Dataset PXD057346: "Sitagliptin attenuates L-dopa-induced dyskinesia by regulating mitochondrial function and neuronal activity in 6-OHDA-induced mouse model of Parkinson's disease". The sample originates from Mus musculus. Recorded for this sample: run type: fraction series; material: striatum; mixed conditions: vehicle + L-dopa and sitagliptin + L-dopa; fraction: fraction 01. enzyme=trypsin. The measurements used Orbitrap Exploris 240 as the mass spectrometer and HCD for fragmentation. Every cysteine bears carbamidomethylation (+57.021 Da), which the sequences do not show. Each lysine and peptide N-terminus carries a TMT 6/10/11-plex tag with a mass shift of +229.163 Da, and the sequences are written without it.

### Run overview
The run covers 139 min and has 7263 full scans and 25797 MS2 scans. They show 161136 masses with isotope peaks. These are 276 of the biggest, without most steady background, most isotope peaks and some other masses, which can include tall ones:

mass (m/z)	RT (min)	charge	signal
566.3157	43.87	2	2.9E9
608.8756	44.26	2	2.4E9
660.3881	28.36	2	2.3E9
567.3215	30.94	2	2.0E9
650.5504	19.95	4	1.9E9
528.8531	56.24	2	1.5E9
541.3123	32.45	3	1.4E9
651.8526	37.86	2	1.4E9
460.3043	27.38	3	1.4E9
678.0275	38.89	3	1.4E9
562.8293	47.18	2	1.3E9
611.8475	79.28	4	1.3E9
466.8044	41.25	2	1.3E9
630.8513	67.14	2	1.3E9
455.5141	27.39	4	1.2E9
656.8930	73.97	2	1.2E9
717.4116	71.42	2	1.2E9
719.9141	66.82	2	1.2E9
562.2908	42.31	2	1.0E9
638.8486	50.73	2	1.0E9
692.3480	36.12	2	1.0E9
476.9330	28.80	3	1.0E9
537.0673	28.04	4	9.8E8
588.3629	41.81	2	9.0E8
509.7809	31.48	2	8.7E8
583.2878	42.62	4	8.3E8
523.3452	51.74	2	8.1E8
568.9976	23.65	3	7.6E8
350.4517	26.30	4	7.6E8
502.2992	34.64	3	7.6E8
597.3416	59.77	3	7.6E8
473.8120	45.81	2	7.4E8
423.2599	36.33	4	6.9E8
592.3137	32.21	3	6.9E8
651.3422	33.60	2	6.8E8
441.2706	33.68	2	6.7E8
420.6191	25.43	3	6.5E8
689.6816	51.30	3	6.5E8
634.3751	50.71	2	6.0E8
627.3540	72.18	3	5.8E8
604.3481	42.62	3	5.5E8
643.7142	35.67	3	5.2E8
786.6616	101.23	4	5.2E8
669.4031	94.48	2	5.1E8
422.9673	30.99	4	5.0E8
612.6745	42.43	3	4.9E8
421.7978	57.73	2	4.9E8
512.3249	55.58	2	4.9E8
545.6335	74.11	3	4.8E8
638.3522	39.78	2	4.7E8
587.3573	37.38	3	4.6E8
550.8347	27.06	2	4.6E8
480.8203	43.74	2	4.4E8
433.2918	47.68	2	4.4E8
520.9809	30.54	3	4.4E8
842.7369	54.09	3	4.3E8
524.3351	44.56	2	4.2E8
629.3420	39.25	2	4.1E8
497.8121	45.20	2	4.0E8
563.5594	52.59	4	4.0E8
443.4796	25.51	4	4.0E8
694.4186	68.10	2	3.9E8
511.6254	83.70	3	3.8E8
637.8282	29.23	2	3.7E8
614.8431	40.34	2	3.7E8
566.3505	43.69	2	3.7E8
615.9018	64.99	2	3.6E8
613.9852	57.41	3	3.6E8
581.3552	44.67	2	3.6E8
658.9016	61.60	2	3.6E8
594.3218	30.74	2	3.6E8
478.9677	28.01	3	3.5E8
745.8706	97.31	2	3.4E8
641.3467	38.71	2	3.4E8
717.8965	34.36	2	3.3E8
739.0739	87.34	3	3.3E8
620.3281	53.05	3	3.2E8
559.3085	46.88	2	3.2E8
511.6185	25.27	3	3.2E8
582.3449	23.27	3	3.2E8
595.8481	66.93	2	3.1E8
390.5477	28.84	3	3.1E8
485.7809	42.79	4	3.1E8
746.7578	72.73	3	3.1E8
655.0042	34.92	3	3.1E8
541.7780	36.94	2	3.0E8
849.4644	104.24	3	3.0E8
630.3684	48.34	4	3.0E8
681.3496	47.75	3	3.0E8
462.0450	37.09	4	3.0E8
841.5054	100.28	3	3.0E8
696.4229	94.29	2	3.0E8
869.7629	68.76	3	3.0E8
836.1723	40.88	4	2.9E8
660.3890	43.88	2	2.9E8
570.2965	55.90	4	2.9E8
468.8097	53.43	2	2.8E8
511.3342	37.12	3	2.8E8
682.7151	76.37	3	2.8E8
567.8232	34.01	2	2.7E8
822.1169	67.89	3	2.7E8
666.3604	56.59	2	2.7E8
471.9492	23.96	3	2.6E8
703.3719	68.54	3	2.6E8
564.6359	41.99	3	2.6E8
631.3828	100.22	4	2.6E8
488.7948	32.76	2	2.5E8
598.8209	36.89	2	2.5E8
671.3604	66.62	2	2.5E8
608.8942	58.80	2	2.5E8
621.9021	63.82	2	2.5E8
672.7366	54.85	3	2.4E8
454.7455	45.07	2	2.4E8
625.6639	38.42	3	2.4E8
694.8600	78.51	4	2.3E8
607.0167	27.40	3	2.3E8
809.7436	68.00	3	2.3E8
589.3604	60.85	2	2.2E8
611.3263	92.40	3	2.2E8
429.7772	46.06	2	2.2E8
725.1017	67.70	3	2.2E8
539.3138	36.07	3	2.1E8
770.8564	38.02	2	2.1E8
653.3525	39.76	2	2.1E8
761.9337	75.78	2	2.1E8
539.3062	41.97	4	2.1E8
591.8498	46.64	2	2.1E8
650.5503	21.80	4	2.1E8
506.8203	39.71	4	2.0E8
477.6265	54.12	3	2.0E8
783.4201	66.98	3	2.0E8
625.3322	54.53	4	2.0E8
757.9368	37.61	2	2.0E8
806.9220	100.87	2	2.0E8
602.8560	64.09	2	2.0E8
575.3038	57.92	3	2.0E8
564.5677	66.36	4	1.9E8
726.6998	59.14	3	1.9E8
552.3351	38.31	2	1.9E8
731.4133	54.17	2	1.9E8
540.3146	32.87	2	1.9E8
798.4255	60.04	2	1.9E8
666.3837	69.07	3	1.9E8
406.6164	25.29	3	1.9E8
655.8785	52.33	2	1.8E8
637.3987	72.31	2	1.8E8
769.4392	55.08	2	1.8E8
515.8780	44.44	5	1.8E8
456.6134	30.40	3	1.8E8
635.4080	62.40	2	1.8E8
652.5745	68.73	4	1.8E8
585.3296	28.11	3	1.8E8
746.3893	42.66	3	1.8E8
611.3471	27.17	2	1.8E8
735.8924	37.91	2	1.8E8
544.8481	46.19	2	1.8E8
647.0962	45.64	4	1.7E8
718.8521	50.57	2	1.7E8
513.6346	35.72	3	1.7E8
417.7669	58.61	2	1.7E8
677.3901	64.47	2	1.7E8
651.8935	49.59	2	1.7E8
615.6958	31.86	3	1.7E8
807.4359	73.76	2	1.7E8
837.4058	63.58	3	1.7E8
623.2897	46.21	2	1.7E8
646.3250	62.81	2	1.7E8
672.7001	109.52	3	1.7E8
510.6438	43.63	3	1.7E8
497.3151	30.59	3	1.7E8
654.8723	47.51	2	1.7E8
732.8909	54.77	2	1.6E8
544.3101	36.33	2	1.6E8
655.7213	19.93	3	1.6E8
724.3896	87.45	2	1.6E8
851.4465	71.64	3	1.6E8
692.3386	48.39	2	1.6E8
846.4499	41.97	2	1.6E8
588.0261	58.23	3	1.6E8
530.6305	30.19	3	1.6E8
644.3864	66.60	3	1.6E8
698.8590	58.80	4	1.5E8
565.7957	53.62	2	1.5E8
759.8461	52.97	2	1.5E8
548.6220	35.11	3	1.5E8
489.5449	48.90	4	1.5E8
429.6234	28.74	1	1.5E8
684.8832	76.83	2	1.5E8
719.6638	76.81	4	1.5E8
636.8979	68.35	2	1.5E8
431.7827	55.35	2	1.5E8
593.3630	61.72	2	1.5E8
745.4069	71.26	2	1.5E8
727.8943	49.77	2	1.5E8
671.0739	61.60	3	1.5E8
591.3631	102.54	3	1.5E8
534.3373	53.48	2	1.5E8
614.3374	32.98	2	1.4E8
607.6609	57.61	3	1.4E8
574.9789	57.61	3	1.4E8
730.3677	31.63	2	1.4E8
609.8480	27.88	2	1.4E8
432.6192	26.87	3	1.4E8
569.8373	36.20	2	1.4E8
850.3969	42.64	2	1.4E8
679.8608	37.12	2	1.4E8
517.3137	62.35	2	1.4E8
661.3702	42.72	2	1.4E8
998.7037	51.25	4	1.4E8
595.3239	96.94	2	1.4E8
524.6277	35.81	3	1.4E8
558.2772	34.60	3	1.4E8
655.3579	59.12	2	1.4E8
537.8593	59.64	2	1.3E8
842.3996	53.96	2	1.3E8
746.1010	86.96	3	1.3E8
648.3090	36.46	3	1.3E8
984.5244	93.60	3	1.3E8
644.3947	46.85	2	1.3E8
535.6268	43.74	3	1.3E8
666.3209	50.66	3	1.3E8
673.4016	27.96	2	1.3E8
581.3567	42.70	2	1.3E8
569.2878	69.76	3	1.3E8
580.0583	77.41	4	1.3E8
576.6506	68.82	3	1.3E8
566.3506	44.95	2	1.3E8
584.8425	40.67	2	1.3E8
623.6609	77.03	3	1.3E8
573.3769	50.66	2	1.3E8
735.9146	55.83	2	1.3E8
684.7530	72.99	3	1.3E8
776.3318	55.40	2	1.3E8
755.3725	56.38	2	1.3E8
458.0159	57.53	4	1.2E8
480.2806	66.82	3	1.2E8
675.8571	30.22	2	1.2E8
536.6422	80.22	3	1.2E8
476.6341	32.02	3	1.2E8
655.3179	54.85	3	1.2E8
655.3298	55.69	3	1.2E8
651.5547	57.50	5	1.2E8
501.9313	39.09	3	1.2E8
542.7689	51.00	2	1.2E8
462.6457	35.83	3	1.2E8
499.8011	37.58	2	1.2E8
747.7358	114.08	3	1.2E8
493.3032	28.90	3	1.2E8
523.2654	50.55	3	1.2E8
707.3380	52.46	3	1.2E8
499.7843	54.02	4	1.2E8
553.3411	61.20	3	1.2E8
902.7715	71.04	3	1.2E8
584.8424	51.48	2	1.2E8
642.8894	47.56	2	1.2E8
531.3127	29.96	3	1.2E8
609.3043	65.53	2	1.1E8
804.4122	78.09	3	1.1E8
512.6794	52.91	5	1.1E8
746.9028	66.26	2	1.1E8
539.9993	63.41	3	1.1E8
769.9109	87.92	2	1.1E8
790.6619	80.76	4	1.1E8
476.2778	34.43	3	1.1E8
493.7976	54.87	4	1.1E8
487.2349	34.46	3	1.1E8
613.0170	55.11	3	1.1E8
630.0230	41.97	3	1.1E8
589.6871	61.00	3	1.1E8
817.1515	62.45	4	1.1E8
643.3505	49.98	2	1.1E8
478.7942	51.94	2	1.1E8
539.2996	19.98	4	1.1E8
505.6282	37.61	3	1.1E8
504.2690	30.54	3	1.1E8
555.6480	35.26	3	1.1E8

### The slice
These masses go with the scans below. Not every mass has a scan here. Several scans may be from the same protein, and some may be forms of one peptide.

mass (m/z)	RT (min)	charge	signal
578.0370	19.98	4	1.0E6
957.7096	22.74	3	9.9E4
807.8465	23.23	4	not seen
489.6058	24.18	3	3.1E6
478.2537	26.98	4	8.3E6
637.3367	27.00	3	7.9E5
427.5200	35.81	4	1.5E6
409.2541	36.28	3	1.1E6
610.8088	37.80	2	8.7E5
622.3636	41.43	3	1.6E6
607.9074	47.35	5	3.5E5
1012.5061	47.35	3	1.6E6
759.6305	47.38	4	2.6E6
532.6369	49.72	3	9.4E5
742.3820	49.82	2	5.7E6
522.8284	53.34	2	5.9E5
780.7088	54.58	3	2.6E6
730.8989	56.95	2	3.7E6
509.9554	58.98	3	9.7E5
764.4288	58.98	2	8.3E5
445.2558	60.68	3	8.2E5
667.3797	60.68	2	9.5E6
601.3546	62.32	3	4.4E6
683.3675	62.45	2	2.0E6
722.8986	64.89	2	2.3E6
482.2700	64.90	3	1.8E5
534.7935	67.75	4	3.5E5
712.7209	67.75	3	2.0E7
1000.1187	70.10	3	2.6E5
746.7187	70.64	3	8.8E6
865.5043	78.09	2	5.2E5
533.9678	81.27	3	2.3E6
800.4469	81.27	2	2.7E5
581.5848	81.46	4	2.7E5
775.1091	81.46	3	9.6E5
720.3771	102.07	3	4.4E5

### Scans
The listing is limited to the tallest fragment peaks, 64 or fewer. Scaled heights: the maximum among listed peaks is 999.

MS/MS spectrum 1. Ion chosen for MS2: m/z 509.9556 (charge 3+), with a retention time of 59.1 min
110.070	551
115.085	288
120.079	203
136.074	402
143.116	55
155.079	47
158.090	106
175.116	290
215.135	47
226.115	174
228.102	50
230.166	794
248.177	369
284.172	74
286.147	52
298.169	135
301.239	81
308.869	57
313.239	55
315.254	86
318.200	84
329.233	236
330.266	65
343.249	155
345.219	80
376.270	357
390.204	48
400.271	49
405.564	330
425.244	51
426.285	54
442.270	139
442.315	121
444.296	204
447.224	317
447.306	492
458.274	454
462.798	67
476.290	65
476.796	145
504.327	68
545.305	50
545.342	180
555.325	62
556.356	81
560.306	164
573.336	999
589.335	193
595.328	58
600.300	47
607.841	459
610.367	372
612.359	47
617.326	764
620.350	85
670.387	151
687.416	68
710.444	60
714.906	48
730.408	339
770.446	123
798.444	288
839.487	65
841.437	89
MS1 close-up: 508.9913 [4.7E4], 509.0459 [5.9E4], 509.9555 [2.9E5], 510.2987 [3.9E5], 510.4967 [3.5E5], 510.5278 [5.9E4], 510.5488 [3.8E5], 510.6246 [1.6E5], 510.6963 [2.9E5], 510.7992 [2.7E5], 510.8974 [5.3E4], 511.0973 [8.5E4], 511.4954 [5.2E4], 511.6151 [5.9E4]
Assignment: LTEPQLGLGSQR
Est. probability: 0.99
Source protein: Stromal interaction molecule 1 (Stim1, P70302)
Matched peaks: 158.090 (y1-NH3); 175.116 (y1); 230.166 (whole tag); 286.147 (y2-NH3); 315.254 (a1); 343.249 (b1); 390.204 (y3); 426.285 (b2-H2O); 444.296 (b2); 447.224 (y4); 545.342 (a3); 555.325 (b3-H2O); 560.306 (y5); 573.336 (b3); 600.300 (y6-NH3); 617.326 (y6); 670.387 (b4); 730.408 (y7); 770.446 (a5); 798.444 (b5); 841.437 (y8-NH3)

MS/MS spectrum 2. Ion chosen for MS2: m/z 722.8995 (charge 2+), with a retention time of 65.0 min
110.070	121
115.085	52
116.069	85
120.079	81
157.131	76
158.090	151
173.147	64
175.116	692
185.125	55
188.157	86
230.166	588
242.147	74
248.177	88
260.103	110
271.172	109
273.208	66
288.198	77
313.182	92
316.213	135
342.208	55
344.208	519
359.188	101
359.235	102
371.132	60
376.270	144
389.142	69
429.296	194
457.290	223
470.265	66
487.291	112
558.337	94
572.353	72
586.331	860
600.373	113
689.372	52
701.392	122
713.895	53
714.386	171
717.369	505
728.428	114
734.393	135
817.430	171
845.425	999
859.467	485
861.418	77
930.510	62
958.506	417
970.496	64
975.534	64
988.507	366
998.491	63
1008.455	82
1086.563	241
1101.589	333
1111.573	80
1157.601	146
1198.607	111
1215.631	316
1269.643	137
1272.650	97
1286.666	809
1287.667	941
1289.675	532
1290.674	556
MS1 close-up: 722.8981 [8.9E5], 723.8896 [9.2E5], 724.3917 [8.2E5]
Assignment: NIEMQLQAIR
Est. probability: 0.99
Source protein: Cilia- and flagella-associated protein 36 (Cfap36, Q8C6E0)
Matched peaks: 157.131 (AI-CO internal); 158.090 (y1-NH3); 175.116 (y1); 185.125 (AI internal); 230.166 (whole tag); 242.147 (QL internal); 260.103 (MQ internal); 271.172 (y2-NH3); 288.198 (y2); 313.182 (LQA internal); 316.213 (a1); 342.208 (y3-NH3); 344.208 (b1); 359.235 (y3); 371.132 (EMQ-H2O internal); 389.142 (EMQ internal); 429.296 (a2); 457.290 (b2); 470.265 (y4-NH3); 487.291 (y4); 558.337 (a3); 586.331 (b3); 600.373 (y5); 689.372 (a4); 713.895 (precursor-H2O^2); 714.386 (precursor-NH3^2); 717.369 (b4); 728.428 (y6); 817.430 (a5); 845.425 (b5); 859.467 (y7); 930.510 (a6); 958.506 (b6); 970.496 (y8-H2O); 988.507 (y8); 1086.563 (b7); 1101.589 (y9); 1157.601 (b8)

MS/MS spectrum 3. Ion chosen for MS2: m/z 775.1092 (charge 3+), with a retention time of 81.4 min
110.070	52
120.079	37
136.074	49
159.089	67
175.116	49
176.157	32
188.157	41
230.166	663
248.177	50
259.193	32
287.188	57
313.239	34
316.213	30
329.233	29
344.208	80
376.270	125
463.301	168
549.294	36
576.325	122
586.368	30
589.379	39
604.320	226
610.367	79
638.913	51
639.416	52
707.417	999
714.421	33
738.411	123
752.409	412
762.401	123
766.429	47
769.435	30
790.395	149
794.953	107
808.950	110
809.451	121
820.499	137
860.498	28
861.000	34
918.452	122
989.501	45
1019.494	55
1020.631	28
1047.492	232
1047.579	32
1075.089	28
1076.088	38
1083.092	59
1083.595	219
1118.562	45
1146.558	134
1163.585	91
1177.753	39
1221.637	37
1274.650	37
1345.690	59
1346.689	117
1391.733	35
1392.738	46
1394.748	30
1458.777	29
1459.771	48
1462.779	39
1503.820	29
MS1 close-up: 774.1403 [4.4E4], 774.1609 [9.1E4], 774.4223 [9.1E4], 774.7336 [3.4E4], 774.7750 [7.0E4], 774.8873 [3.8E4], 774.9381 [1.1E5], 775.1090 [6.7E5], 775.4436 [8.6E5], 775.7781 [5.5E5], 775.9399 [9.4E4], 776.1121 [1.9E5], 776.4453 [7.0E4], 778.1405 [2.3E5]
Assignment: GGPYWQEVKIPFSK
Est. probability: 0.99
Source protein: Complex I intermediate-associated protein 30, mitochondrial (Ndufaf1, Q9CWX2)
Matched peaks: 120.079 (Imm-F); 136.074 (Imm-Y); 159.089 (Imm-W); 230.166 (whole tag); 259.193 (a1); 287.188 (b1); 316.213 (a2); 344.208 (b2); 376.270 (y1); 463.301 (y2); 576.325 (a4); 586.368 (EVK internal); 589.379 (y6^2); 604.320 (b4); 610.367 (y3); 638.913 (y7^2); 639.416 (y7^2 13C); 707.417 (y4); 714.421 (QEVK internal); 752.409 (b9^2); 762.401 (a5); 769.435 (precursor-NH3^3); 790.395 (b5); 808.950 (b10^2); 809.451 (b10^2 13C); 820.499 (y5); 860.498 (y10^2); 861.000 (y10^2 13C); 918.452 (b6); 1019.494 (a7); 1047.492 (b7); 1118.562 (a8); 1146.558 (b8); 1177.753 (y6); 1503.820 (b9)

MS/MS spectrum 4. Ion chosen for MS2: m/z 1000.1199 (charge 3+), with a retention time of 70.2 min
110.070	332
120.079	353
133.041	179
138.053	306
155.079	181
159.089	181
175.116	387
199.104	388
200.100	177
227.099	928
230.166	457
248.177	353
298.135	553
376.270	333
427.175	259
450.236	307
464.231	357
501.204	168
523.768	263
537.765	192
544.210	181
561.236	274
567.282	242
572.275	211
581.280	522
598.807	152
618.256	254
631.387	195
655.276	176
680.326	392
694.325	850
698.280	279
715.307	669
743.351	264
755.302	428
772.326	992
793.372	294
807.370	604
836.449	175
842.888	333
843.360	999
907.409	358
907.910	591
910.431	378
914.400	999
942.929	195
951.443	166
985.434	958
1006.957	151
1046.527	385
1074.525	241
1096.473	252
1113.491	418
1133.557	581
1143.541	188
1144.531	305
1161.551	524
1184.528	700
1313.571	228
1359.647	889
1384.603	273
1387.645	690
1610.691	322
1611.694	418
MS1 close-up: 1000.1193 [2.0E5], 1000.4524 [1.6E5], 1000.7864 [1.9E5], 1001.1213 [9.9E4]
Assignment: not identified

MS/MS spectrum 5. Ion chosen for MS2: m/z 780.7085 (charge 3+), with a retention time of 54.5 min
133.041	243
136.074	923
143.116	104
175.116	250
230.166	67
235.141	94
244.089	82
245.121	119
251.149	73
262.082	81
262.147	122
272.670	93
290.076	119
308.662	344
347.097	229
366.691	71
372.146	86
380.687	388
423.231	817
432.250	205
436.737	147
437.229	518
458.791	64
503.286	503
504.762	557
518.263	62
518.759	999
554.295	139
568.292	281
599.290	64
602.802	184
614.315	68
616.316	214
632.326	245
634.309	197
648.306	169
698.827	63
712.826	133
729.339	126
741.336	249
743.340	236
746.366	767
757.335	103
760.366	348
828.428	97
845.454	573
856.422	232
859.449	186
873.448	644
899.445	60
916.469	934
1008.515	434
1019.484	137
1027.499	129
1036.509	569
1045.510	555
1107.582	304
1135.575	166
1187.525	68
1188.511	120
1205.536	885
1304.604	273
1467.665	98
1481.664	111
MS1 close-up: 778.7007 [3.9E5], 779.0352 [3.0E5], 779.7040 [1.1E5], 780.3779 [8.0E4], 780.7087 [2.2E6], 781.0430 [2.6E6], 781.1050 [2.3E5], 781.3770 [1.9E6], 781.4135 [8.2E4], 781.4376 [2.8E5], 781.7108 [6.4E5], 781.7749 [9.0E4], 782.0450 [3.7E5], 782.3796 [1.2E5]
Assignment: RDDSGIYVCEGINEAGISR
Est. probability: 0.99
Source protein: Vascular cell adhesion protein 1 (Vcam1, P29533)
Matched peaks: 133.041 (Imm-C(cam)); 136.074 (Imm-Y); 175.116 (y1); 230.166 (whole tag); 244.089 (NE internal); 245.121 (y2-NH3); 251.149 (b2^2); 262.082 (CE-CO internal); 262.147 (y2); 290.076 (CE internal); 308.662 (b3^2); 347.097 (CEG internal); 372.146 (NEAG internal); 380.687 (b5^2); 432.250 (y4); 437.229 (b6^2); 503.286 (y5); 518.759 (b7^2); 568.292 (b8^2); 599.290 (b3-NH3); 614.315 (y6-H2O); 616.316 (b3); 632.326 (y6); 648.306 (b9^2); 712.826 (b10^2); 729.339 (y7-NH3); 741.336 (b11^2); 743.340 (b5-NH3); 746.366 (y7); 760.366 (b5); 845.454 (a6); 856.422 (b6-NH3); 859.449 (y8); 873.448 (b6); 899.445 (y9-NH3); 916.469 (y9); 1008.515 (a7); 1019.484 (b7-NH3); 1027.499 (y10-H2O); 1036.509 (b7); 1045.510 (y10); 1107.582 (a8); 1135.575 (b8); 1187.525 (y11-H2O); 1188.511 (y11-NH3); 1205.536 (y11); 1304.604 (y12); 1467.665 (y13); 1481.664 (b11)

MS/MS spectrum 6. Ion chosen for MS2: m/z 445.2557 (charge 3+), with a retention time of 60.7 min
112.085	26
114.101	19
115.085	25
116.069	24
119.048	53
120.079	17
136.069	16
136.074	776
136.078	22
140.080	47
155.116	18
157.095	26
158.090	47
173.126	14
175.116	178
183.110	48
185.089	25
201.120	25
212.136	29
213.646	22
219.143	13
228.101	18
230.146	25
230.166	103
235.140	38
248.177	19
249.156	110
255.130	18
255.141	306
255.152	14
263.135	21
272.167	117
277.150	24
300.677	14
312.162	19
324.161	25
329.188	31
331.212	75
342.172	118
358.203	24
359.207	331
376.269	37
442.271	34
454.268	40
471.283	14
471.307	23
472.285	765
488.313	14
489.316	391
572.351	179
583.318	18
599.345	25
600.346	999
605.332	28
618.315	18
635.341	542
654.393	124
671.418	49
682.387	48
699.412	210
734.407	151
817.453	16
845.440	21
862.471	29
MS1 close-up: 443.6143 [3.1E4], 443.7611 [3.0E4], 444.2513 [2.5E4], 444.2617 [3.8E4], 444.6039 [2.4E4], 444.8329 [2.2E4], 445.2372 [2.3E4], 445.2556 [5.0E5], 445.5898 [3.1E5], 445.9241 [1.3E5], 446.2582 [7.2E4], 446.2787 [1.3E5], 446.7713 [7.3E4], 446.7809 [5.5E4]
Assignment: ELQVYISPR
Est. probability: 0.99
Source protein: Vascular cell adhesion protein 1 (Vcam1, P29533)
Matched peaks: 112.085 (Imm-R-NH3); 136.074 (Imm-Y); 157.095 (SP-CO internal); 158.090 (y1-NH3); 173.126 (IS-CO internal); 175.116 (y1); 183.110 (IS-H2O internal); 185.089 (SP internal); 201.120 (IS internal); 230.166 (whole tag); 235.140 (VY-CO internal); 249.156 (YI-CO internal); 255.141 (y2-NH3); 263.135 (VY internal); 272.167 (y2); 277.150 (YI internal); 331.212 (a1); 342.172 (y3-NH3); 359.207 (b1); 454.268 (y4-H2O); 472.285 (y4); 572.351 (a3); 583.318 (b3-NH3); 600.346 (b3); 618.315 (y5-NH3); 635.341 (y5); 671.418 (a4); 682.387 (b4-NH3); 699.412 (b4); 734.407 (y6); 845.440 (y7-NH3); 862.471 (b5)

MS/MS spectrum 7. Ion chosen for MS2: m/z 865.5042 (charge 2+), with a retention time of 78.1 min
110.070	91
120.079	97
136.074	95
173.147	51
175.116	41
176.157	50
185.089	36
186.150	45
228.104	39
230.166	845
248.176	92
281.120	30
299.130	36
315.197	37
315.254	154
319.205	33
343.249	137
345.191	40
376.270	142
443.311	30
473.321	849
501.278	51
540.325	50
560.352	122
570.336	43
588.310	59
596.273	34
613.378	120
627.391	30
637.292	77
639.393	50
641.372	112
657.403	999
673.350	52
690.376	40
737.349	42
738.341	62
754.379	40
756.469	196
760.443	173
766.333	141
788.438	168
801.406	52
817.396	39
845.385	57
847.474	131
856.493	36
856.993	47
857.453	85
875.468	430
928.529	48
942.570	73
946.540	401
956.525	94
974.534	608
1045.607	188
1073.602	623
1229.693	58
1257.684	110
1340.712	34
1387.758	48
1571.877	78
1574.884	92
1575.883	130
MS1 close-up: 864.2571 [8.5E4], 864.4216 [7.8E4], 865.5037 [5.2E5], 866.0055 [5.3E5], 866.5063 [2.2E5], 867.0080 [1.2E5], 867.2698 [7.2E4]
Assignment: IMNTVSVVPSPK
Est. probability: 0.75
Matched peaks: 185.089 (PS internal); 230.166 (whole tag); 315.254 (a1); 343.249 (b1); 376.270 (y1); 473.321 (y2); 560.352 (y3); 639.393 (y4-H2O); 657.403 (y4); 756.469 (y5); 760.443 (a5); 788.438 (b5); 847.474 (a6); 856.493 (precursor-H2O^2); 856.993 (precursor-NH3^2); 875.468 (b6); 942.570 (y7); 946.540 (a7); 956.525 (b7-H2O); 974.534 (b7); 1045.607 (a8); 1073.602 (b8); 1229.693 (a10); 1257.684 (b10); 1387.758 (y11)

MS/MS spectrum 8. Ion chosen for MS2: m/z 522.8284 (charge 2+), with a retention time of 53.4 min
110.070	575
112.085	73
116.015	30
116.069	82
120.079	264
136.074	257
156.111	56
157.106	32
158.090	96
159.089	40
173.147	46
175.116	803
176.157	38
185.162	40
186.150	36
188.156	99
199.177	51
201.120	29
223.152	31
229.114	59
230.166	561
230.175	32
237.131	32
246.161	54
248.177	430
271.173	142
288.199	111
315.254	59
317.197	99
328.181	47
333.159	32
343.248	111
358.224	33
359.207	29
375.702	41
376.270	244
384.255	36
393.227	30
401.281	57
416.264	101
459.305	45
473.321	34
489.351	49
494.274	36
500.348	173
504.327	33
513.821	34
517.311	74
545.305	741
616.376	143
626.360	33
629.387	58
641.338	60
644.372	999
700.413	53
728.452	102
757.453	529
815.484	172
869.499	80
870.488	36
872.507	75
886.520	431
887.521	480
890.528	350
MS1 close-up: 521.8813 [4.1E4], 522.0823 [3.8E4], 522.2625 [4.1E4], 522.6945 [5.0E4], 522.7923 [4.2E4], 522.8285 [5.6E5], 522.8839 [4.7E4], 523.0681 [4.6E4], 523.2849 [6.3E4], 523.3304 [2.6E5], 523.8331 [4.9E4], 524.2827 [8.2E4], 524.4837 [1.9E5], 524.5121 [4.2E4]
Assignment: SVEVLIR
Est. probability: 0.99
Source protein: Protein DOP1B (Dop1b, Q3UHQ6)
Matched peaks: 112.085 (Imm-R-NH3); 157.106 (y1-H2O); 158.090 (y1-NH3); 175.116 (y1); 201.120 (VE-CO internal); 229.114 (VE internal); 230.166 (whole tag); 271.173 (y2-NH3); 288.199 (y2); 317.197 (b1); 328.181 (VEV internal); 384.255 (y3-NH3); 401.281 (y3); 416.264 (b2); 500.348 (y4); 513.821 (precursor-H2O^2); 517.311 (a3); 545.305 (b3); 616.376 (a4); 626.360 (b4-H2O); 629.387 (y5); 644.372 (b4); 728.452 (y6); 757.453 (b5)

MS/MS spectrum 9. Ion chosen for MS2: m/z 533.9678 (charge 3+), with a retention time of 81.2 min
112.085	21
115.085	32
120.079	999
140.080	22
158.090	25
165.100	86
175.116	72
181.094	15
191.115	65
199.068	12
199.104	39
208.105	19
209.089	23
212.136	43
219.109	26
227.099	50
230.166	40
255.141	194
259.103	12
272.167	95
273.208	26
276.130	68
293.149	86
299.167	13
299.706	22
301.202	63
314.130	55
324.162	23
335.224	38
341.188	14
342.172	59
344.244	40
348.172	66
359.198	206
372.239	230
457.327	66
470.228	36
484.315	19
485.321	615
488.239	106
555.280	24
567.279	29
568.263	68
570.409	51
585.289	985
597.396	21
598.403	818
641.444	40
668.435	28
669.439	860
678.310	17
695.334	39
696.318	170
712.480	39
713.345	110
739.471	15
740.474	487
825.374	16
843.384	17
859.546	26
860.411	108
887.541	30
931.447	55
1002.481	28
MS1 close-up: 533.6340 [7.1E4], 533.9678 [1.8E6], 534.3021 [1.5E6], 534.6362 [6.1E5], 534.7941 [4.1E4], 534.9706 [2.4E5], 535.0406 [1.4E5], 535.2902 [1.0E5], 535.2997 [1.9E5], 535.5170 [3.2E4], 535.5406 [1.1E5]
Assignment: AALLAAFQPESPR
Est. probability: 0.99
Source protein: Protein DOP1B (Dop1b, Q3UHQ6)
Matched peaks: 112.085 (Imm-R-NH3); 120.079 (Imm-F); 158.090 (y1-NH3); 175.116 (y1); 191.115 (AF-CO internal); 199.104 (PE-CO internal); 209.089 (PE-H2O internal); 219.109 (AF internal); 227.099 (PE internal); 230.166 (whole tag); 255.141 (y2-NH3); 272.167 (y2); 273.208 (a1); 276.130 (FQ internal); 293.149 (y5^2); 301.202 (b1); 314.130 (PES internal); 341.188 (y3-H2O); 342.172 (y3-NH3); 344.244 (a2); 348.172 (y6-H2O^2); 359.198 (y3); 372.239 (b2); 457.327 (a3); 470.228 (y4-H2O); 485.321 (b3); 488.239 (y4); 567.279 (y5-H2O); 568.263 (y5-NH3); 570.409 (a4); 585.289 (y5); 598.403 (b4); 641.444 (a5); 669.439 (b5); 695.334 (y6-H2O); 696.318 (y6-NH3); 712.480 (a6); 713.345 (y6); 740.474 (b6); 843.384 (y7-NH3); 859.546 (a7); 860.411 (y7); 887.541 (b7); 931.447 (y8); 1002.481 (y9)

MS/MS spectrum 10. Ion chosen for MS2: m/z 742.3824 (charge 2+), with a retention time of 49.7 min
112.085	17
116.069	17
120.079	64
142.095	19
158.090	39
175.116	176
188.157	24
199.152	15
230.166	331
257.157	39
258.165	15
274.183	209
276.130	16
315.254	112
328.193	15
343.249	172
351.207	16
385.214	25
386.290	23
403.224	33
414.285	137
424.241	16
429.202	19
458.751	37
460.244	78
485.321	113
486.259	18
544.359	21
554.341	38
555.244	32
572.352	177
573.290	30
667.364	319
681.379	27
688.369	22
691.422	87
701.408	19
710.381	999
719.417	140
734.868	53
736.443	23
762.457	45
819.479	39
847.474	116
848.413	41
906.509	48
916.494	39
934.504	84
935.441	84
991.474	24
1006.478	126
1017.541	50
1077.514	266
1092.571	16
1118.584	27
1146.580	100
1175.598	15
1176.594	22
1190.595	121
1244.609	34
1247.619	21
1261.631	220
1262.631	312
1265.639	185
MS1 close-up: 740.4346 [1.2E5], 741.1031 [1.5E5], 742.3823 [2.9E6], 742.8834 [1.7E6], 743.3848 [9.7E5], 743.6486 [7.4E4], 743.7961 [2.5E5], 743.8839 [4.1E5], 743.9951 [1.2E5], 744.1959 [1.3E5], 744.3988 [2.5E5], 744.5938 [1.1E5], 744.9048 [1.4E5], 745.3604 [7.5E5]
Assignment: LAASFQSM[Oxidation]EVR
Est. probability: 0.99
Source protein: Ras-related GTP-binding protein A (Rraga, Q80X95) (or a close relative)
Matched peaks: 112.085 (Imm-R-NH3); 120.079 (Imm-F); 158.090 (y1-NH3); 175.116 (y1); 230.166 (whole tag); 257.157 (y2-NH3); 274.183 (y2); 315.254 (a1); 343.249 (b1); 385.214 (y3-H2O); 386.290 (a2); 403.224 (y3); 414.285 (b2); 485.321 (b3); 486.259 (y4-CH4SO); 544.359 (a4); 554.341 (b4-H2O); 572.352 (b4); 573.290 (y5-CH4SO); 691.422 (a5); 701.408 (b5-H2O); 710.381 (precursor-CH4SO^2); 719.417 (b5); 819.479 (a6); 847.474 (b6); 848.413 (y7-CH4SO); 906.509 (a7); 916.494 (b7-H2O); 934.504 (b7); 935.441 (y8-CH4SO); 1006.478 (y9-CH4SO); 1017.541 (b8-CH4SO); 1077.514 (y10-CH4SO); 1146.580 (b9-CH4SO)

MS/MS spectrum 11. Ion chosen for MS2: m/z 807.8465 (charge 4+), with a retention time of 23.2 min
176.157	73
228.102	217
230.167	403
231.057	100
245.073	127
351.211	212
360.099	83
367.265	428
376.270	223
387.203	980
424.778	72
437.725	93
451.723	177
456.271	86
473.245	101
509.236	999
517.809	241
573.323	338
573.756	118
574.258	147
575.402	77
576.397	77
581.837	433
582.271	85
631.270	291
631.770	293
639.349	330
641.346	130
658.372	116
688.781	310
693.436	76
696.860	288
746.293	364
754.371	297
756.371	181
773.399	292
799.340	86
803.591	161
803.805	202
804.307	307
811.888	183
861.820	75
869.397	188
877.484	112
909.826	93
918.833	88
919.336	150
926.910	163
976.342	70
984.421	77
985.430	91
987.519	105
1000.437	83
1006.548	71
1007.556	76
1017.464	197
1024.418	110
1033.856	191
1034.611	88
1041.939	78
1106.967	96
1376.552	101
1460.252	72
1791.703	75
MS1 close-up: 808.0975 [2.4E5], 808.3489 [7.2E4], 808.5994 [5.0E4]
Assignment: RSANDEDEDDDDDDDDQGEDKK
Est. probability: 0.99
Source protein: Family with sequence similarity 171, member A1 (Fam171a1, A2ATK9)
Matched peaks: 230.167 (whole tag); 231.057 (DD internal); 245.073 (DE internal); 360.099 (DED internal); 367.265 (y2^2); 376.270 (y1); 387.203 (b5^2); 424.778 (y3^2); 451.723 (b6^2); 456.271 (b2-NH3); 509.236 (b7^2); 517.809 (y5^2); 573.323 (y6-NH3^2); 573.756 (b8^2); 574.258 (b8^2 13C); 581.837 (y6^2); 631.270 (b9^2); 631.770 (b9^2 13C); 639.349 (y7^2); 641.346 (b4-NH3); 658.372 (b4); 688.781 (b10^2); 696.860 (y8^2); 746.293 (b11^2); 754.371 (y9^2); 756.371 (b5-NH3); 773.399 (b5); 803.591 (precursor-NH3^4); 803.805 (b12^2); 804.307 (b12^2 13C); 811.888 (y10^2); 869.397 (y11^2); 909.826 (b14-H2O^2); 918.833 (b14^2); 919.336 (b14^2 13C); 926.910 (y12^2); 976.342 (b15^2); 984.421 (y13^2); 1000.437 (b7-NH3); 1017.464 (b7); 1033.856 (b16^2); 1034.611 (y5); 1041.939 (y14^2); 1376.552 (b10)

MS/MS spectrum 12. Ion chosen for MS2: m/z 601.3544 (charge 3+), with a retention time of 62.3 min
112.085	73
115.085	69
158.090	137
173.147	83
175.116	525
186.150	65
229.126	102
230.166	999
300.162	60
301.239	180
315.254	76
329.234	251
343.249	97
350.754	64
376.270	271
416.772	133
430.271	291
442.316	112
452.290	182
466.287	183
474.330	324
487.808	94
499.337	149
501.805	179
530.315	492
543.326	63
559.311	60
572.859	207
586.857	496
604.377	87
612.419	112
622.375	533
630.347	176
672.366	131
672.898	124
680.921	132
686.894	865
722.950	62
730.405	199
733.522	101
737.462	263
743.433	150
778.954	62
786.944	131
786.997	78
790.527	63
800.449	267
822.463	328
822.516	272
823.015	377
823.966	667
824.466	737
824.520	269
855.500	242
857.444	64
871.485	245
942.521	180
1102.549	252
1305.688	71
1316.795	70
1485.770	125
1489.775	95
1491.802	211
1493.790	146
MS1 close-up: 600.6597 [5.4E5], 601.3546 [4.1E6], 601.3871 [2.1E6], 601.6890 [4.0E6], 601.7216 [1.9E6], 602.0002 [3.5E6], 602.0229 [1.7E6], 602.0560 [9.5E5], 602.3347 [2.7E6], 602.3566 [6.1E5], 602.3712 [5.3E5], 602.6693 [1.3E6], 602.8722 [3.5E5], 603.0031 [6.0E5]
Assignment: LKCAAGLAELAAR
Est. probability: 0.99
Source protein: COP9 signalosome complex subunit 1 (Gps1, Q99LD4)
Matched peaks: 112.085 (Imm-R-NH3); 158.090 (y1-NH3); 175.116 (y1); 229.126 (y2-NH3); 230.166 (whole tag); 300.162 (y3-NH3); 315.254 (a1); 343.249 (b1); 350.754 (b2^2); 430.271 (y4); 466.287 (b4^2); 501.805 (b5^2); 530.315 (b6^2); 559.311 (y5); 586.857 (b7^2); 622.375 (b8^2); 630.347 (y6); 686.894 (b9^2); 730.405 (y12^2); 743.433 (y7); 778.954 (b11^2); 800.449 (y8); 871.485 (y9); 942.521 (y10); 1102.549 (y11)

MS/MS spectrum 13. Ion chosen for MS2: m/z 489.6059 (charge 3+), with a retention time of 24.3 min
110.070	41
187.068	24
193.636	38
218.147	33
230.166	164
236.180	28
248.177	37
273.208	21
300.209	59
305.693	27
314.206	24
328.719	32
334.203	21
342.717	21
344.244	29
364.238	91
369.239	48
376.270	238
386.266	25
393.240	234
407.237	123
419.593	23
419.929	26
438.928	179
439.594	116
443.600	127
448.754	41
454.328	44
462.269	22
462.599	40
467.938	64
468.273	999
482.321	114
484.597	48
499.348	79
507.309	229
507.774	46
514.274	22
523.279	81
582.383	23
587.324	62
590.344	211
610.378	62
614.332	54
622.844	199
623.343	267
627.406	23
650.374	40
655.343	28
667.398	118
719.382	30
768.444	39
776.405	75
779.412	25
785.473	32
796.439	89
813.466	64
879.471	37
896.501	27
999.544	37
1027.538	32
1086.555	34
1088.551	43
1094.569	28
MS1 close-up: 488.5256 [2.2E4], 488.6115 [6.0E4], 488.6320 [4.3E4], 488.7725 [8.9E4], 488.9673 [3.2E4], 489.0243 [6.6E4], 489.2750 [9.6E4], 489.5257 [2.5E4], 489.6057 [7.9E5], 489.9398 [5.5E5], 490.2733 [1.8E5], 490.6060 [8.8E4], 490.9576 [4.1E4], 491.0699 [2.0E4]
Assignment: RLQGEM[Oxidation]MK
Est. probability: 0.98
Source protein: Vesicle-associated membrane protein-associated protein A (Vapa, Q9WV55)
Matched peaks: 193.636 (b1^2); 230.166 (whole tag); 305.693 (b3-NH3^2); 314.206 (b3^2); 334.203 (b4-NH3^2); 342.717 (b4^2); 376.270 (y1); 386.266 (b1); 407.237 (b5^2); 468.273 (precursor-CH4SO^3); 482.321 (b2-NH3); 499.348 (b2); 507.309 (y2); 590.344 (y3-CH4SO); 610.378 (b3-NH3); 627.406 (b3); 667.398 (b4-NH3); 719.382 (y4-CH4SO); 776.405 (y5-CH4SO); 785.473 (a5); 796.439 (b5-NH3); 813.466 (b5); 896.501 (b6-CH4SO); 1027.538 (b7-CH4SO)

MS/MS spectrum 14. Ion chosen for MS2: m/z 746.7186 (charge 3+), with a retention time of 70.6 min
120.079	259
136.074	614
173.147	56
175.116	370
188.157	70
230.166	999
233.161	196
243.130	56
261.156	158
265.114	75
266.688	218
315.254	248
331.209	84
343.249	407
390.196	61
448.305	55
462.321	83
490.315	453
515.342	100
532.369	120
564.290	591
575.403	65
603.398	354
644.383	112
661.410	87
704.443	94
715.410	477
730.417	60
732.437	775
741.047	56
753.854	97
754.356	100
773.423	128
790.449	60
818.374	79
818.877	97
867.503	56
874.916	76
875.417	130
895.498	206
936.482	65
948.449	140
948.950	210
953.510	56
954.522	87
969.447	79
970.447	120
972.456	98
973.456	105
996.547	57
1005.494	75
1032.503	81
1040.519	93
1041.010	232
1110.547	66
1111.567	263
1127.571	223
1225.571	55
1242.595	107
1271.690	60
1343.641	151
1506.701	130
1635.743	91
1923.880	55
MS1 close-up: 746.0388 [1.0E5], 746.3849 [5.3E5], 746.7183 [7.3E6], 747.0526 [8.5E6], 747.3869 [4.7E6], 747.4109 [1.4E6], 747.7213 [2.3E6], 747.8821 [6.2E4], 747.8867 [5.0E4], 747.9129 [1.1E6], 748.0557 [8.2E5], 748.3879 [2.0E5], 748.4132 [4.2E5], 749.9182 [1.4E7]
Assignment: LFLEYTDSSYEEKR
Est. probability: 0.99
Source protein: Glutathione S-transferase Mu 7 (Gstm7, Q80W21)
Matched peaks: 120.079 (Imm-F); 136.074 (Imm-Y); 175.116 (y1); 230.166 (whole tag); 233.161 (FL-CO internal); 243.130 (LE internal); 261.156 (FL internal); 265.114 (YT internal); 266.688 (y2^2); 315.254 (a1); 331.209 (y3^2); 343.249 (b1); 390.196 (FLE internal); 462.321 (a2); 490.315 (b2); 515.342 (y2-NH3); 532.369 (y2); 564.290 (y7^2); 575.403 (a3); 603.398 (b3); 644.383 (y3-NH3); 661.410 (y3); 704.443 (a4); 732.437 (b4); 741.047 (precursor-NH3^3); 753.854 (y10^2); 754.356 (y10^2 13C); 773.423 (y4-NH3); 790.449 (y4); 818.374 (y11^2); 818.877 (y11^2 13C); 867.503 (a5); 874.916 (y12^2); 875.417 (y12^2 13C); 895.498 (b5); 936.482 (y5-NH3); 948.449 (y13^2); 948.950 (y13^2 13C); 953.510 (y5); 996.547 (b6); 1110.547 (y7-NH3); 1111.567 (b7); 1127.571 (y7); 1225.571 (y8-NH3); 1242.595 (y8); 1343.641 (y9); 1506.701 (y10); 1635.743 (y11)

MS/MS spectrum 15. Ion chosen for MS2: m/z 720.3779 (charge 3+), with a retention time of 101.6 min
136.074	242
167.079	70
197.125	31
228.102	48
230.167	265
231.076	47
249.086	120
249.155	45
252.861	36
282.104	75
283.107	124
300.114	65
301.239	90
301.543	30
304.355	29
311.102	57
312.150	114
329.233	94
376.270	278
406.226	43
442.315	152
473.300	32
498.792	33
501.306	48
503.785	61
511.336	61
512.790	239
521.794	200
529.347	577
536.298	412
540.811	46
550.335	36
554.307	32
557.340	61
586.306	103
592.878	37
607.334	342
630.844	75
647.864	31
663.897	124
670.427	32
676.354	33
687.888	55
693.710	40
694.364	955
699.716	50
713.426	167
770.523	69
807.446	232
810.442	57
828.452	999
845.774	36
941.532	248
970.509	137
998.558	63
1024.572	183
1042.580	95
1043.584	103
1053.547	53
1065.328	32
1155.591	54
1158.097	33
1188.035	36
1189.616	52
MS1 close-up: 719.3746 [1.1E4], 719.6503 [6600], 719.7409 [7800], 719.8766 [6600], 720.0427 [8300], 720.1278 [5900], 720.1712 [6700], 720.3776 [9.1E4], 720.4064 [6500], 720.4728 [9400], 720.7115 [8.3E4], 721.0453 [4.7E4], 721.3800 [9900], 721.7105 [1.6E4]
Assignment: VLSPSDLTM[Oxidation]YLSACK
Est. probability: 0.99
Source protein: Protein DOP1B (Dop1b, Q3UHQ6)
Matched peaks: 136.074 (Imm-Y); 230.167 (whole tag); 231.076 (TM[Oxidation]-H2O internal); 249.086 (TM[Oxidation] internal); 282.104 (PSD-H2O internal); 283.107 (M[Oxidation]Y-CO internal); 300.114 (PSD internal); 301.239 (a1); 311.102 (M[Oxidation]Y internal); 329.233 (b1); 376.270 (y1); 442.315 (b2); 511.336 (b3-H2O); 529.347 (b3); 536.298 (y2); 607.334 (y3); 676.354 (y4-H2O); 694.364 (y4); 713.426 (b5); 807.446 (y5); 810.442 (b6-H2O); 828.452 (b6); 941.532 (b7); 970.509 (y6); 1024.572 (b8-H2O); 1042.580 (b8); 1043.584 (b8 13C); 1053.547 (y7-CH4SO); 1189.616 (b9)

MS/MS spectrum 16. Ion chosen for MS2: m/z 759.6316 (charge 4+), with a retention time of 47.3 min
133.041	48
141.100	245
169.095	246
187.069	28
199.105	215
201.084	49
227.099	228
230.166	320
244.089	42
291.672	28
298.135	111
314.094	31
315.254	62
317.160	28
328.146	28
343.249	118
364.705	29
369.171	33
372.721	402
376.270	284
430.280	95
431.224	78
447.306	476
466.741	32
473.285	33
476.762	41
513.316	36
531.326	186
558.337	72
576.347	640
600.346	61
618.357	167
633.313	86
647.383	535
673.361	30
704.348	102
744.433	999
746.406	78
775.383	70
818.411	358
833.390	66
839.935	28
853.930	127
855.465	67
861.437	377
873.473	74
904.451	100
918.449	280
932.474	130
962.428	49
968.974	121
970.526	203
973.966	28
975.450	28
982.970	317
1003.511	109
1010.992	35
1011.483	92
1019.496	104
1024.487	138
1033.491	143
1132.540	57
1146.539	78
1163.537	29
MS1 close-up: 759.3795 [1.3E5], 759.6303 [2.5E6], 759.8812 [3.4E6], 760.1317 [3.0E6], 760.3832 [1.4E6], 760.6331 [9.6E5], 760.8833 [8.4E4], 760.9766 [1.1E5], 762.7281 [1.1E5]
Assignment: LSTSQDAACKDAEETPEPAEAK
Est. probability: 0.99
Source protein: Serine/threonine-protein phosphatase 6 regulatory subunit 3 (Ppp6r3, Q922D4)
Matched peaks: 133.041 (Imm-C(cam)); 141.100 (PA-CO internal); 169.095 (PA internal); 187.069 (DA internal); 199.105 (TP internal); 201.084 (AE internal); 227.099 (PE internal); 230.166 (whole tag); 244.089 (QD internal); 298.135 (EPA internal); 315.254 (a1); 328.146 (ETP internal); 343.249 (b1); 369.171 (PAEA internal); 372.721 (y5^2); 376.270 (y1); 430.280 (b2); 447.306 (y2); 473.285 (KD internal); 476.762 (y7-H2O^2); 513.316 (b3-H2O); 531.326 (b3); 558.337 (y3-H2O); 576.347 (y3); 600.346 (b4-H2O); 618.357 (b4); 633.313 (CKD internal); 647.383 (y4); 673.361 (KDAE internal); 704.348 (ACKD internal); 744.433 (y5); 746.406 (b5); 818.411 (b11^2); 853.930 (b12^2); 855.465 (y6-H2O); 861.437 (b6); 873.473 (y6); 918.449 (b13^2); 932.474 (b7); 970.526 (y7); 973.966 (b14-H2O^2); 982.970 (b14^2); 1003.511 (b8); 1024.487 (b15-H2O^2); 1033.491 (b15^2); 1146.539 (b17^2); 1163.537 (b9)

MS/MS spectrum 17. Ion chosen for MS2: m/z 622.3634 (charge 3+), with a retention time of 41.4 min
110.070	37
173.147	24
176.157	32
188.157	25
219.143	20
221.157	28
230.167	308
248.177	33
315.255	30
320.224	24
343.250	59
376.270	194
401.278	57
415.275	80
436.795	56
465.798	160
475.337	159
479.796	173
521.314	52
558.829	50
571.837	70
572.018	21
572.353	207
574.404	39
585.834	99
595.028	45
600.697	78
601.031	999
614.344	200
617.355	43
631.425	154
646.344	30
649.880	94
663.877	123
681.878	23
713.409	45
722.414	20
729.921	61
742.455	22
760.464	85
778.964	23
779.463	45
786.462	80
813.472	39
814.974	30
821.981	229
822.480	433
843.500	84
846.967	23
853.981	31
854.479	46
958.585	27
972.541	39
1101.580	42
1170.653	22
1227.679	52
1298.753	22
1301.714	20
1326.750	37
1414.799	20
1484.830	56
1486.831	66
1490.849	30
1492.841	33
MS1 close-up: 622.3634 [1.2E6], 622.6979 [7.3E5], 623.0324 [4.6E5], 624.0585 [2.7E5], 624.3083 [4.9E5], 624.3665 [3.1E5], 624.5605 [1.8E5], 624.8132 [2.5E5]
Assignment: LKEEM[Oxidation]EGVVK
Est. probability: 0.99
Source protein: Serine/threonine-protein kinase TBK1 (Tbk1, Q9WUN2)
Matched peaks: 230.167 (whole tag); 315.255 (a1); 343.250 (b1); 376.270 (y1); 415.275 (b3^2); 475.337 (y2); 479.796 (b4^2); 574.404 (y3); 601.031 (precursor-CH4SO^3); 631.425 (y4); 646.344 (b7^2); 742.455 (y5-H2O); 760.464 (y5); 843.500 (y6-CH4SO); 958.585 (b4); 972.541 (y7-CH4SO); 1101.580 (y8-CH4SO); 1170.653 (b6-CH4SO); 1227.679 (b7-CH4SO); 1326.750 (b8-CH4SO)

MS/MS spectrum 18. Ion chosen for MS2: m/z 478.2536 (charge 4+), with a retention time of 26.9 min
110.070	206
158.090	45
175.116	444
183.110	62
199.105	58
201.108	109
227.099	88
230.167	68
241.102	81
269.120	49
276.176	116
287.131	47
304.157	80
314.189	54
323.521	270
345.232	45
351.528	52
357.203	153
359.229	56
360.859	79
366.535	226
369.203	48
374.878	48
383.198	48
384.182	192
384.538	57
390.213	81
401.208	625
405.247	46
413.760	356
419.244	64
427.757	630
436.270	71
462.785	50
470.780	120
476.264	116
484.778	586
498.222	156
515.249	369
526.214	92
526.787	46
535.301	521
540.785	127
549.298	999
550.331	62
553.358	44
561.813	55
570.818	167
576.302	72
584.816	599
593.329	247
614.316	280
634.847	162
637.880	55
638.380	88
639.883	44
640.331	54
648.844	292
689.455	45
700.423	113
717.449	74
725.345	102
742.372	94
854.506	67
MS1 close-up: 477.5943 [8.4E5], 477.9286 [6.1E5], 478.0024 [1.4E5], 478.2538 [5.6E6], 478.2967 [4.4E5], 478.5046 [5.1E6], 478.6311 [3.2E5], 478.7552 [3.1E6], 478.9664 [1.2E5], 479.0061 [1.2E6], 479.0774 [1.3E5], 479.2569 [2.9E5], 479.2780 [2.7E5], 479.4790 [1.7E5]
Assignment: LRAFHNEAQVNPER
Est. probability: 0.99
Source protein: T-complex protein 1 subunit alpha (Tcp1, P11983)
Matched peaks: 110.070 (Imm-H); 158.090 (y1-NH3); 175.116 (y1); 199.105 (PE-CO internal); 201.108 (y3^2); 227.099 (PE internal); 230.167 (whole tag); 287.131 (y2-NH3); 304.157 (y2); 323.521 (b6^3); 359.229 (b4^2); 366.535 (b7^3); 383.198 (y3-H2O); 384.182 (y3-NH3); 390.213 (b8^3); 401.208 (y3); 419.244 (b5-NH3^2); 427.757 (b5^2); 476.264 (b6-NH3^2); 484.778 (b6^2); 498.222 (y4-NH3); 515.249 (y4); 540.785 (b7-NH3^2); 549.298 (b7^2); 553.358 (b3-NH3); 576.302 (b8-NH3^2); 584.816 (b8^2); 614.316 (y5); 640.331 (b9-NH3^2); 648.844 (b9^2); 689.455 (a4); 700.423 (b4-NH3); 717.449 (b4); 725.345 (y6-NH3); 742.372 (y6); 854.506 (b5)

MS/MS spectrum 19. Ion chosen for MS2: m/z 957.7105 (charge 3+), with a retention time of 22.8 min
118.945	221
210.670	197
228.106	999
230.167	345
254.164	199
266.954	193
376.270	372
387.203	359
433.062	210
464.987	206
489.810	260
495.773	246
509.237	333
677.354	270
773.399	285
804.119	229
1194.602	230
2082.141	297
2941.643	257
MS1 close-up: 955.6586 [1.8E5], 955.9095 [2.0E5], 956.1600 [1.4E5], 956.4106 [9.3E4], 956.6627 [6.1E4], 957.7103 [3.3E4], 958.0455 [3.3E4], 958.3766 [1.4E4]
Against scan 11, this peptide measures about 357.25 Da lighter. Shared peaks include that scan's b5, b5^2, b7^2 and y1. Moved by the same mass: that scan's y5 to 677.354 (y4 here).
Assignment: RSANDEDEDDDDDDDDQGEDK
Est. probability: 0.60
Source protein: Family with sequence similarity 171, member A1 (Fam171a1, A2ATK9), if the peptide is right
Matched peaks: 230.167 (whole tag); 376.270 (y1); 387.203 (b5^2); 509.237 (b7^2); 677.354 (y4); 773.399 (b5)

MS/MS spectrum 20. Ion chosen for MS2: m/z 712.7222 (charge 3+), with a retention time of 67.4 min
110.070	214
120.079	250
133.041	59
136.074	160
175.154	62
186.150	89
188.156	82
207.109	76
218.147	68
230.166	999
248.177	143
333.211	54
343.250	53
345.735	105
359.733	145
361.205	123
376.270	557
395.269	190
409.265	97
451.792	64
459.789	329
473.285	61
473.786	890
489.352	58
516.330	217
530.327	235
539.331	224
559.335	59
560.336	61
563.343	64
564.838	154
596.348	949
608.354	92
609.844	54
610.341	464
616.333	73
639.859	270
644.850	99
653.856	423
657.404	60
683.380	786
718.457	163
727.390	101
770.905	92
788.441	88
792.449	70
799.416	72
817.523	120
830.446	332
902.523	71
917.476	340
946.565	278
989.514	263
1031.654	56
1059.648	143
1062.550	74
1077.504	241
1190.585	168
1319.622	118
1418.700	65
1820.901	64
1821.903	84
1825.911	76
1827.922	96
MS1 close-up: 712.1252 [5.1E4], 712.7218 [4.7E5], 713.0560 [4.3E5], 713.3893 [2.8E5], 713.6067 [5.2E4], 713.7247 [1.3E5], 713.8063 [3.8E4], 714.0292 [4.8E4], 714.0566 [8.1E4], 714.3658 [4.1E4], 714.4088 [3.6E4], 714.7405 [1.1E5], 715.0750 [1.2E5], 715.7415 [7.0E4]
Assignment: MKVELCSFSGYK
Est. probability: 0.99
Source protein: Large ribosomal subunit protein eL24 (Rpl24, Q8BP67)
Matched peaks: 120.079 (Imm-F); 133.041 (Imm-C(cam)); 136.074 (Imm-Y); 230.166 (whole tag); 333.211 (a1); 359.733 (b2^2); 361.205 (b1); 376.270 (y1); 409.265 (b3^2); 473.786 (b4^2); 530.327 (b5^2); 539.331 (y2); 596.348 (y3); 610.341 (b6^2); 644.850 (b7-H2O^2); 653.856 (b7^2); 683.380 (y4); 718.457 (b2); 727.390 (b8^2); 770.905 (b9^2); 799.416 (b10^2); 817.523 (b3); 830.446 (y5); 917.476 (y6); 946.565 (b4); 1031.654 (a5); 1059.648 (b5); 1077.504 (y7); 1190.585 (y8); 1319.622 (y9); 1418.700 (y10)

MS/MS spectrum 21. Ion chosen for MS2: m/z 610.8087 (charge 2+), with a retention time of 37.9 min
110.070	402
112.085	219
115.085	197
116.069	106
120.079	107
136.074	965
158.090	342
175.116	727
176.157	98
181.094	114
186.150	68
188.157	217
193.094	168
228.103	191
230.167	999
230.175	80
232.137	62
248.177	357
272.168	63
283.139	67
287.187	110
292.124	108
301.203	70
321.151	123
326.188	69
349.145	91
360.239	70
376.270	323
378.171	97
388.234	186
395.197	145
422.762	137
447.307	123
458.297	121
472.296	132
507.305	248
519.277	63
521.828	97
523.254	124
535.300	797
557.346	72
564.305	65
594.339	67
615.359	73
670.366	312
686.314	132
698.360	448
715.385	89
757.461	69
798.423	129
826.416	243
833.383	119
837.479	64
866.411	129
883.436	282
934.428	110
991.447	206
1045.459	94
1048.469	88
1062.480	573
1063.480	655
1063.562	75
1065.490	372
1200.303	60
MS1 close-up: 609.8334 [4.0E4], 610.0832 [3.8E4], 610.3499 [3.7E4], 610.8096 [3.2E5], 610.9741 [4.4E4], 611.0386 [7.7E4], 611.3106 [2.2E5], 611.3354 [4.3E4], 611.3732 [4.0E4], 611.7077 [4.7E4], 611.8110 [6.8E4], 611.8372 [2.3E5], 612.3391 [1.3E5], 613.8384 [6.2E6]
Assignment: GTFYQGYR
Est. probability: 0.99
Source protein: Proto-oncogene vav (Vav1, P27870)
Matched peaks: 112.085 (Imm-R-NH3); 120.079 (Imm-F); 136.074 (Imm-Y); 158.090 (y1-NH3); 175.116 (y1); 230.167 (whole tag); 287.187 (b1); 292.124 (YQ internal); 321.151 (y2-NH3); 349.145 (YQG internal); 360.239 (a2); 378.171 (y3-NH3); 388.234 (b2); 395.197 (y3); 507.305 (a3); 523.254 (y4); 535.300 (b3); 670.366 (a4); 686.314 (y5); 698.360 (b4); 798.423 (a5); 826.416 (b5); 833.383 (y6); 866.411 (b6-NH3); 883.436 (b6); 934.428 (y7)

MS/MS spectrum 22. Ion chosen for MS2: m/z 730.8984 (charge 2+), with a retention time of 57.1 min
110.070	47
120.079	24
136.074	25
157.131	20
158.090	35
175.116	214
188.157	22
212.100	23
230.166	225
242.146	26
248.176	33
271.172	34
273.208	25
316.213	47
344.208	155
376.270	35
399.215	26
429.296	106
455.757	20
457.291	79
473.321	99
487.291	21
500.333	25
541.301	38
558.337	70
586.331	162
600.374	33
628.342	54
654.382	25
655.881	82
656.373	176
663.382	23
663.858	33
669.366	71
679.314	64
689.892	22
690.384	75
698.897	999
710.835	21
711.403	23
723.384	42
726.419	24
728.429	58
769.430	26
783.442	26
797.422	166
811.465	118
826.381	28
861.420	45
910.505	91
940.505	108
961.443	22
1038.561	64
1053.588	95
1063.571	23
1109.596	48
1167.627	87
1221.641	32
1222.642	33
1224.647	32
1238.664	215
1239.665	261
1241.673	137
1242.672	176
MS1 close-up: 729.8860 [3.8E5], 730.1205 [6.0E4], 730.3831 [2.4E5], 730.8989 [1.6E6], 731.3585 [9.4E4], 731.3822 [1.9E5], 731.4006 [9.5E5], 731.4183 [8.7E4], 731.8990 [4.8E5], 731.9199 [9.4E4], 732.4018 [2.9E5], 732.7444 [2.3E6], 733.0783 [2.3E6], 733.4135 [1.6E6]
Compared with scan 2, this peptide measures about 16.00 Da heavier. Shared peaks include scan 2's b1, b2, b3, y1, y4, y5 and y6. Shifted by that mass: scan 2's b5 to 861.420.
Assignment: NIEM[Oxidation]QLQAIR
Est. probability: 0.99
Source protein: Cilia- and flagella-associated protein 36 (Cfap36, Q8C6E0)
Matched peaks: 158.090 (y1-NH3); 175.116 (y1); 230.166 (whole tag); 271.172 (y2-NH3); 316.213 (a1); 344.208 (b1); 429.296 (a2); 457.291 (b2); 487.291 (y4); 558.337 (a3); 586.331 (b3); 600.374 (y5); 669.366 (b4-CH4SO); 698.897 (precursor-CH4SO^2); 711.403 (y6-NH3); 728.429 (y6); 797.422 (b5-CH4SO); 811.465 (y7-CH4SO); 861.420 (b5); 910.505 (b6-CH4SO); 940.505 (y8-CH4SO); 1038.561 (b7-CH4SO); 1053.588 (y9-CH4SO); 1109.596 (b8-CH4SO)

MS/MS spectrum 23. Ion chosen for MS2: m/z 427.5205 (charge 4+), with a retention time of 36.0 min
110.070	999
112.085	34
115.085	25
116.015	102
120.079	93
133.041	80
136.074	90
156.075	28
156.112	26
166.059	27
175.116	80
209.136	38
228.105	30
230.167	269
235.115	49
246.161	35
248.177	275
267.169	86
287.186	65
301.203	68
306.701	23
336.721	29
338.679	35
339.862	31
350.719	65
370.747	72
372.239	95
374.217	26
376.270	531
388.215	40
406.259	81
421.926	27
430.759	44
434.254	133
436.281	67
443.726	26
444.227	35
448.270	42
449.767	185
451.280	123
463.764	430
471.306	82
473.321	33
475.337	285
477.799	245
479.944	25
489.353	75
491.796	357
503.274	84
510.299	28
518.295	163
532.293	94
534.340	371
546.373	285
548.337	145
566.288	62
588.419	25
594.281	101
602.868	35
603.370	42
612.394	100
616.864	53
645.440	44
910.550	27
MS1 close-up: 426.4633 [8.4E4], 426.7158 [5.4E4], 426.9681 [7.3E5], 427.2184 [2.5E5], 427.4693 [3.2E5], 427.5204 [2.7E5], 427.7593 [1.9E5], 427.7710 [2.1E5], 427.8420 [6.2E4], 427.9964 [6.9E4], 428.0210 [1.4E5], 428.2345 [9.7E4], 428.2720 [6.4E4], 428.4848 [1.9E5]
Assignment: AAVLRNQIHVK
Est. probability: 0.99
Source protein: COP9 signalosome complex subunit 1 (Gps1, Q99LD4)
Matched peaks: 110.070 (Imm-H); 112.085 (Imm-R-NH3); 230.167 (whole tag); 301.203 (b1); 306.701 (y3^2); 370.747 (b5^2); 372.239 (b2); 376.270 (y1); 471.306 (b3); 475.337 (y2); 491.796 (b7^2); 548.337 (b8^2); 612.394 (y3); 616.864 (b9^2)

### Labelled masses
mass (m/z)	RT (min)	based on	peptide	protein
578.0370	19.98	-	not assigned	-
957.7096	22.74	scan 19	RSANDEDEDDDDDDDDQGEDK (uncertain)	Fam171a1, if the peptide is right
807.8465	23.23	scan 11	RSANDEDEDDDDDDDDQGEDKK	Fam171a1
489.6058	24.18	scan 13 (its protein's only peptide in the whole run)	RLQGEM[Oxidation]MK	Vapa (rests on one peptide)
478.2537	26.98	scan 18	LRAFHNEAQVNPER	Tcp1
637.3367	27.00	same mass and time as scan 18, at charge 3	LRAFHNEAQVNPER	Tcp1
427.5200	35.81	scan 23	AAVLRNQIHVK	Gps1
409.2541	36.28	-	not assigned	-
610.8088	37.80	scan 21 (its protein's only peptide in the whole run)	GTFYQGYR	Vav1 (rests on one peptide)
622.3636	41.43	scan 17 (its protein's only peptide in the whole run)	LKEEM[Oxidation]EGVVK	Tbk1 (rests on one peptide)
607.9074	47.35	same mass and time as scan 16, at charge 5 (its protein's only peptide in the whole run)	LSTSQDAACKDAEETPEPAEAK	Ppp6r3 (rests on one peptide)
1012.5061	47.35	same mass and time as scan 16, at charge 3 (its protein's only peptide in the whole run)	LSTSQDAACKDAEETPEPAEAK	Ppp6r3 (rests on one peptide)
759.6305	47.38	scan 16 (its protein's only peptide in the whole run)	LSTSQDAACKDAEETPEPAEAK	Ppp6r3 (rests on one peptide)
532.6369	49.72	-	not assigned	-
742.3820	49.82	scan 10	LAASFQSM[Oxidation]EVR	Rraga (or a close relative)
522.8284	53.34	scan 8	SVEVLIR	Dop1b
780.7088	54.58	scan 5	RDDSGIYVCEGINEAGISR	Vcam1
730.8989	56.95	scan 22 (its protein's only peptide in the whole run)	NIEM[Oxidation]QLQAIR	Cfap36 (rests on one peptide)
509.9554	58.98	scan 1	LTEPQLGLGSQR	Stim1
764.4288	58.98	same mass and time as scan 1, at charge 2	LTEPQLGLGSQR	Stim1
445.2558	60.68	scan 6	ELQVYISPR	Vcam1
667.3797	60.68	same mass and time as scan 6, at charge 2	ELQVYISPR	Vcam1
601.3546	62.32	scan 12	LKCAAGLAELAAR	Gps1
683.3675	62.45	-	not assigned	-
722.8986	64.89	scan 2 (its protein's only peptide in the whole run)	NIEMQLQAIR	Cfap36 (rests on one peptide)
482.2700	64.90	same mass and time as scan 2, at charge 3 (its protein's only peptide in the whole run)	NIEMQLQAIR	Cfap36 (rests on one peptide)
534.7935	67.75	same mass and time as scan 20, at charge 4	MKVELCSFSGYK	Rpl24
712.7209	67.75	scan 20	MKVELCSFSGYK	Rpl24
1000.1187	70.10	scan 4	not assigned	-
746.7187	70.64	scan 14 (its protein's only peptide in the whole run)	LFLEYTDSSYEEKR	Gstm7 (rests on one peptide)
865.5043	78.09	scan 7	IMNTVSVVPSPK (uncertain)	-
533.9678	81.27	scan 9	AALLAAFQPESPR	Dop1b
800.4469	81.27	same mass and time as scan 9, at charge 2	AALLAAFQPESPR	Dop1b
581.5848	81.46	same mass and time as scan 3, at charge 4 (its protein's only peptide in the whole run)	GGPYWQEVKIPFSK	Ndufaf1 (rests on one peptide)
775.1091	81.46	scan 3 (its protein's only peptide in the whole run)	GGPYWQEVKIPFSK	Ndufaf1 (rests on one peptide)
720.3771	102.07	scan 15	VLSPSDLTM[Oxidation]YLSACK	Dop1b

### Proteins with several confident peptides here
- Scans 5 and 6: 2 peptides of Vascular cell adhesion protein 1 (Vcam1, P29533). These scans cover residues 216-224 and 571-589 of its 739 residues.
- Scans 8, 9 and 15: 3 peptides of Protein DOP1B (Dop1b, Q3UHQ6). These scans cover residues 1157-1169, 1346-1352 and 2137-2151 of its 2295 residues.
- Scans 12 and 23: 2 peptides of COP9 signalosome complex subunit 1 (Gps1, Q99LD4). These scans cover residues 229-241 and 437-447 of its 471 residues.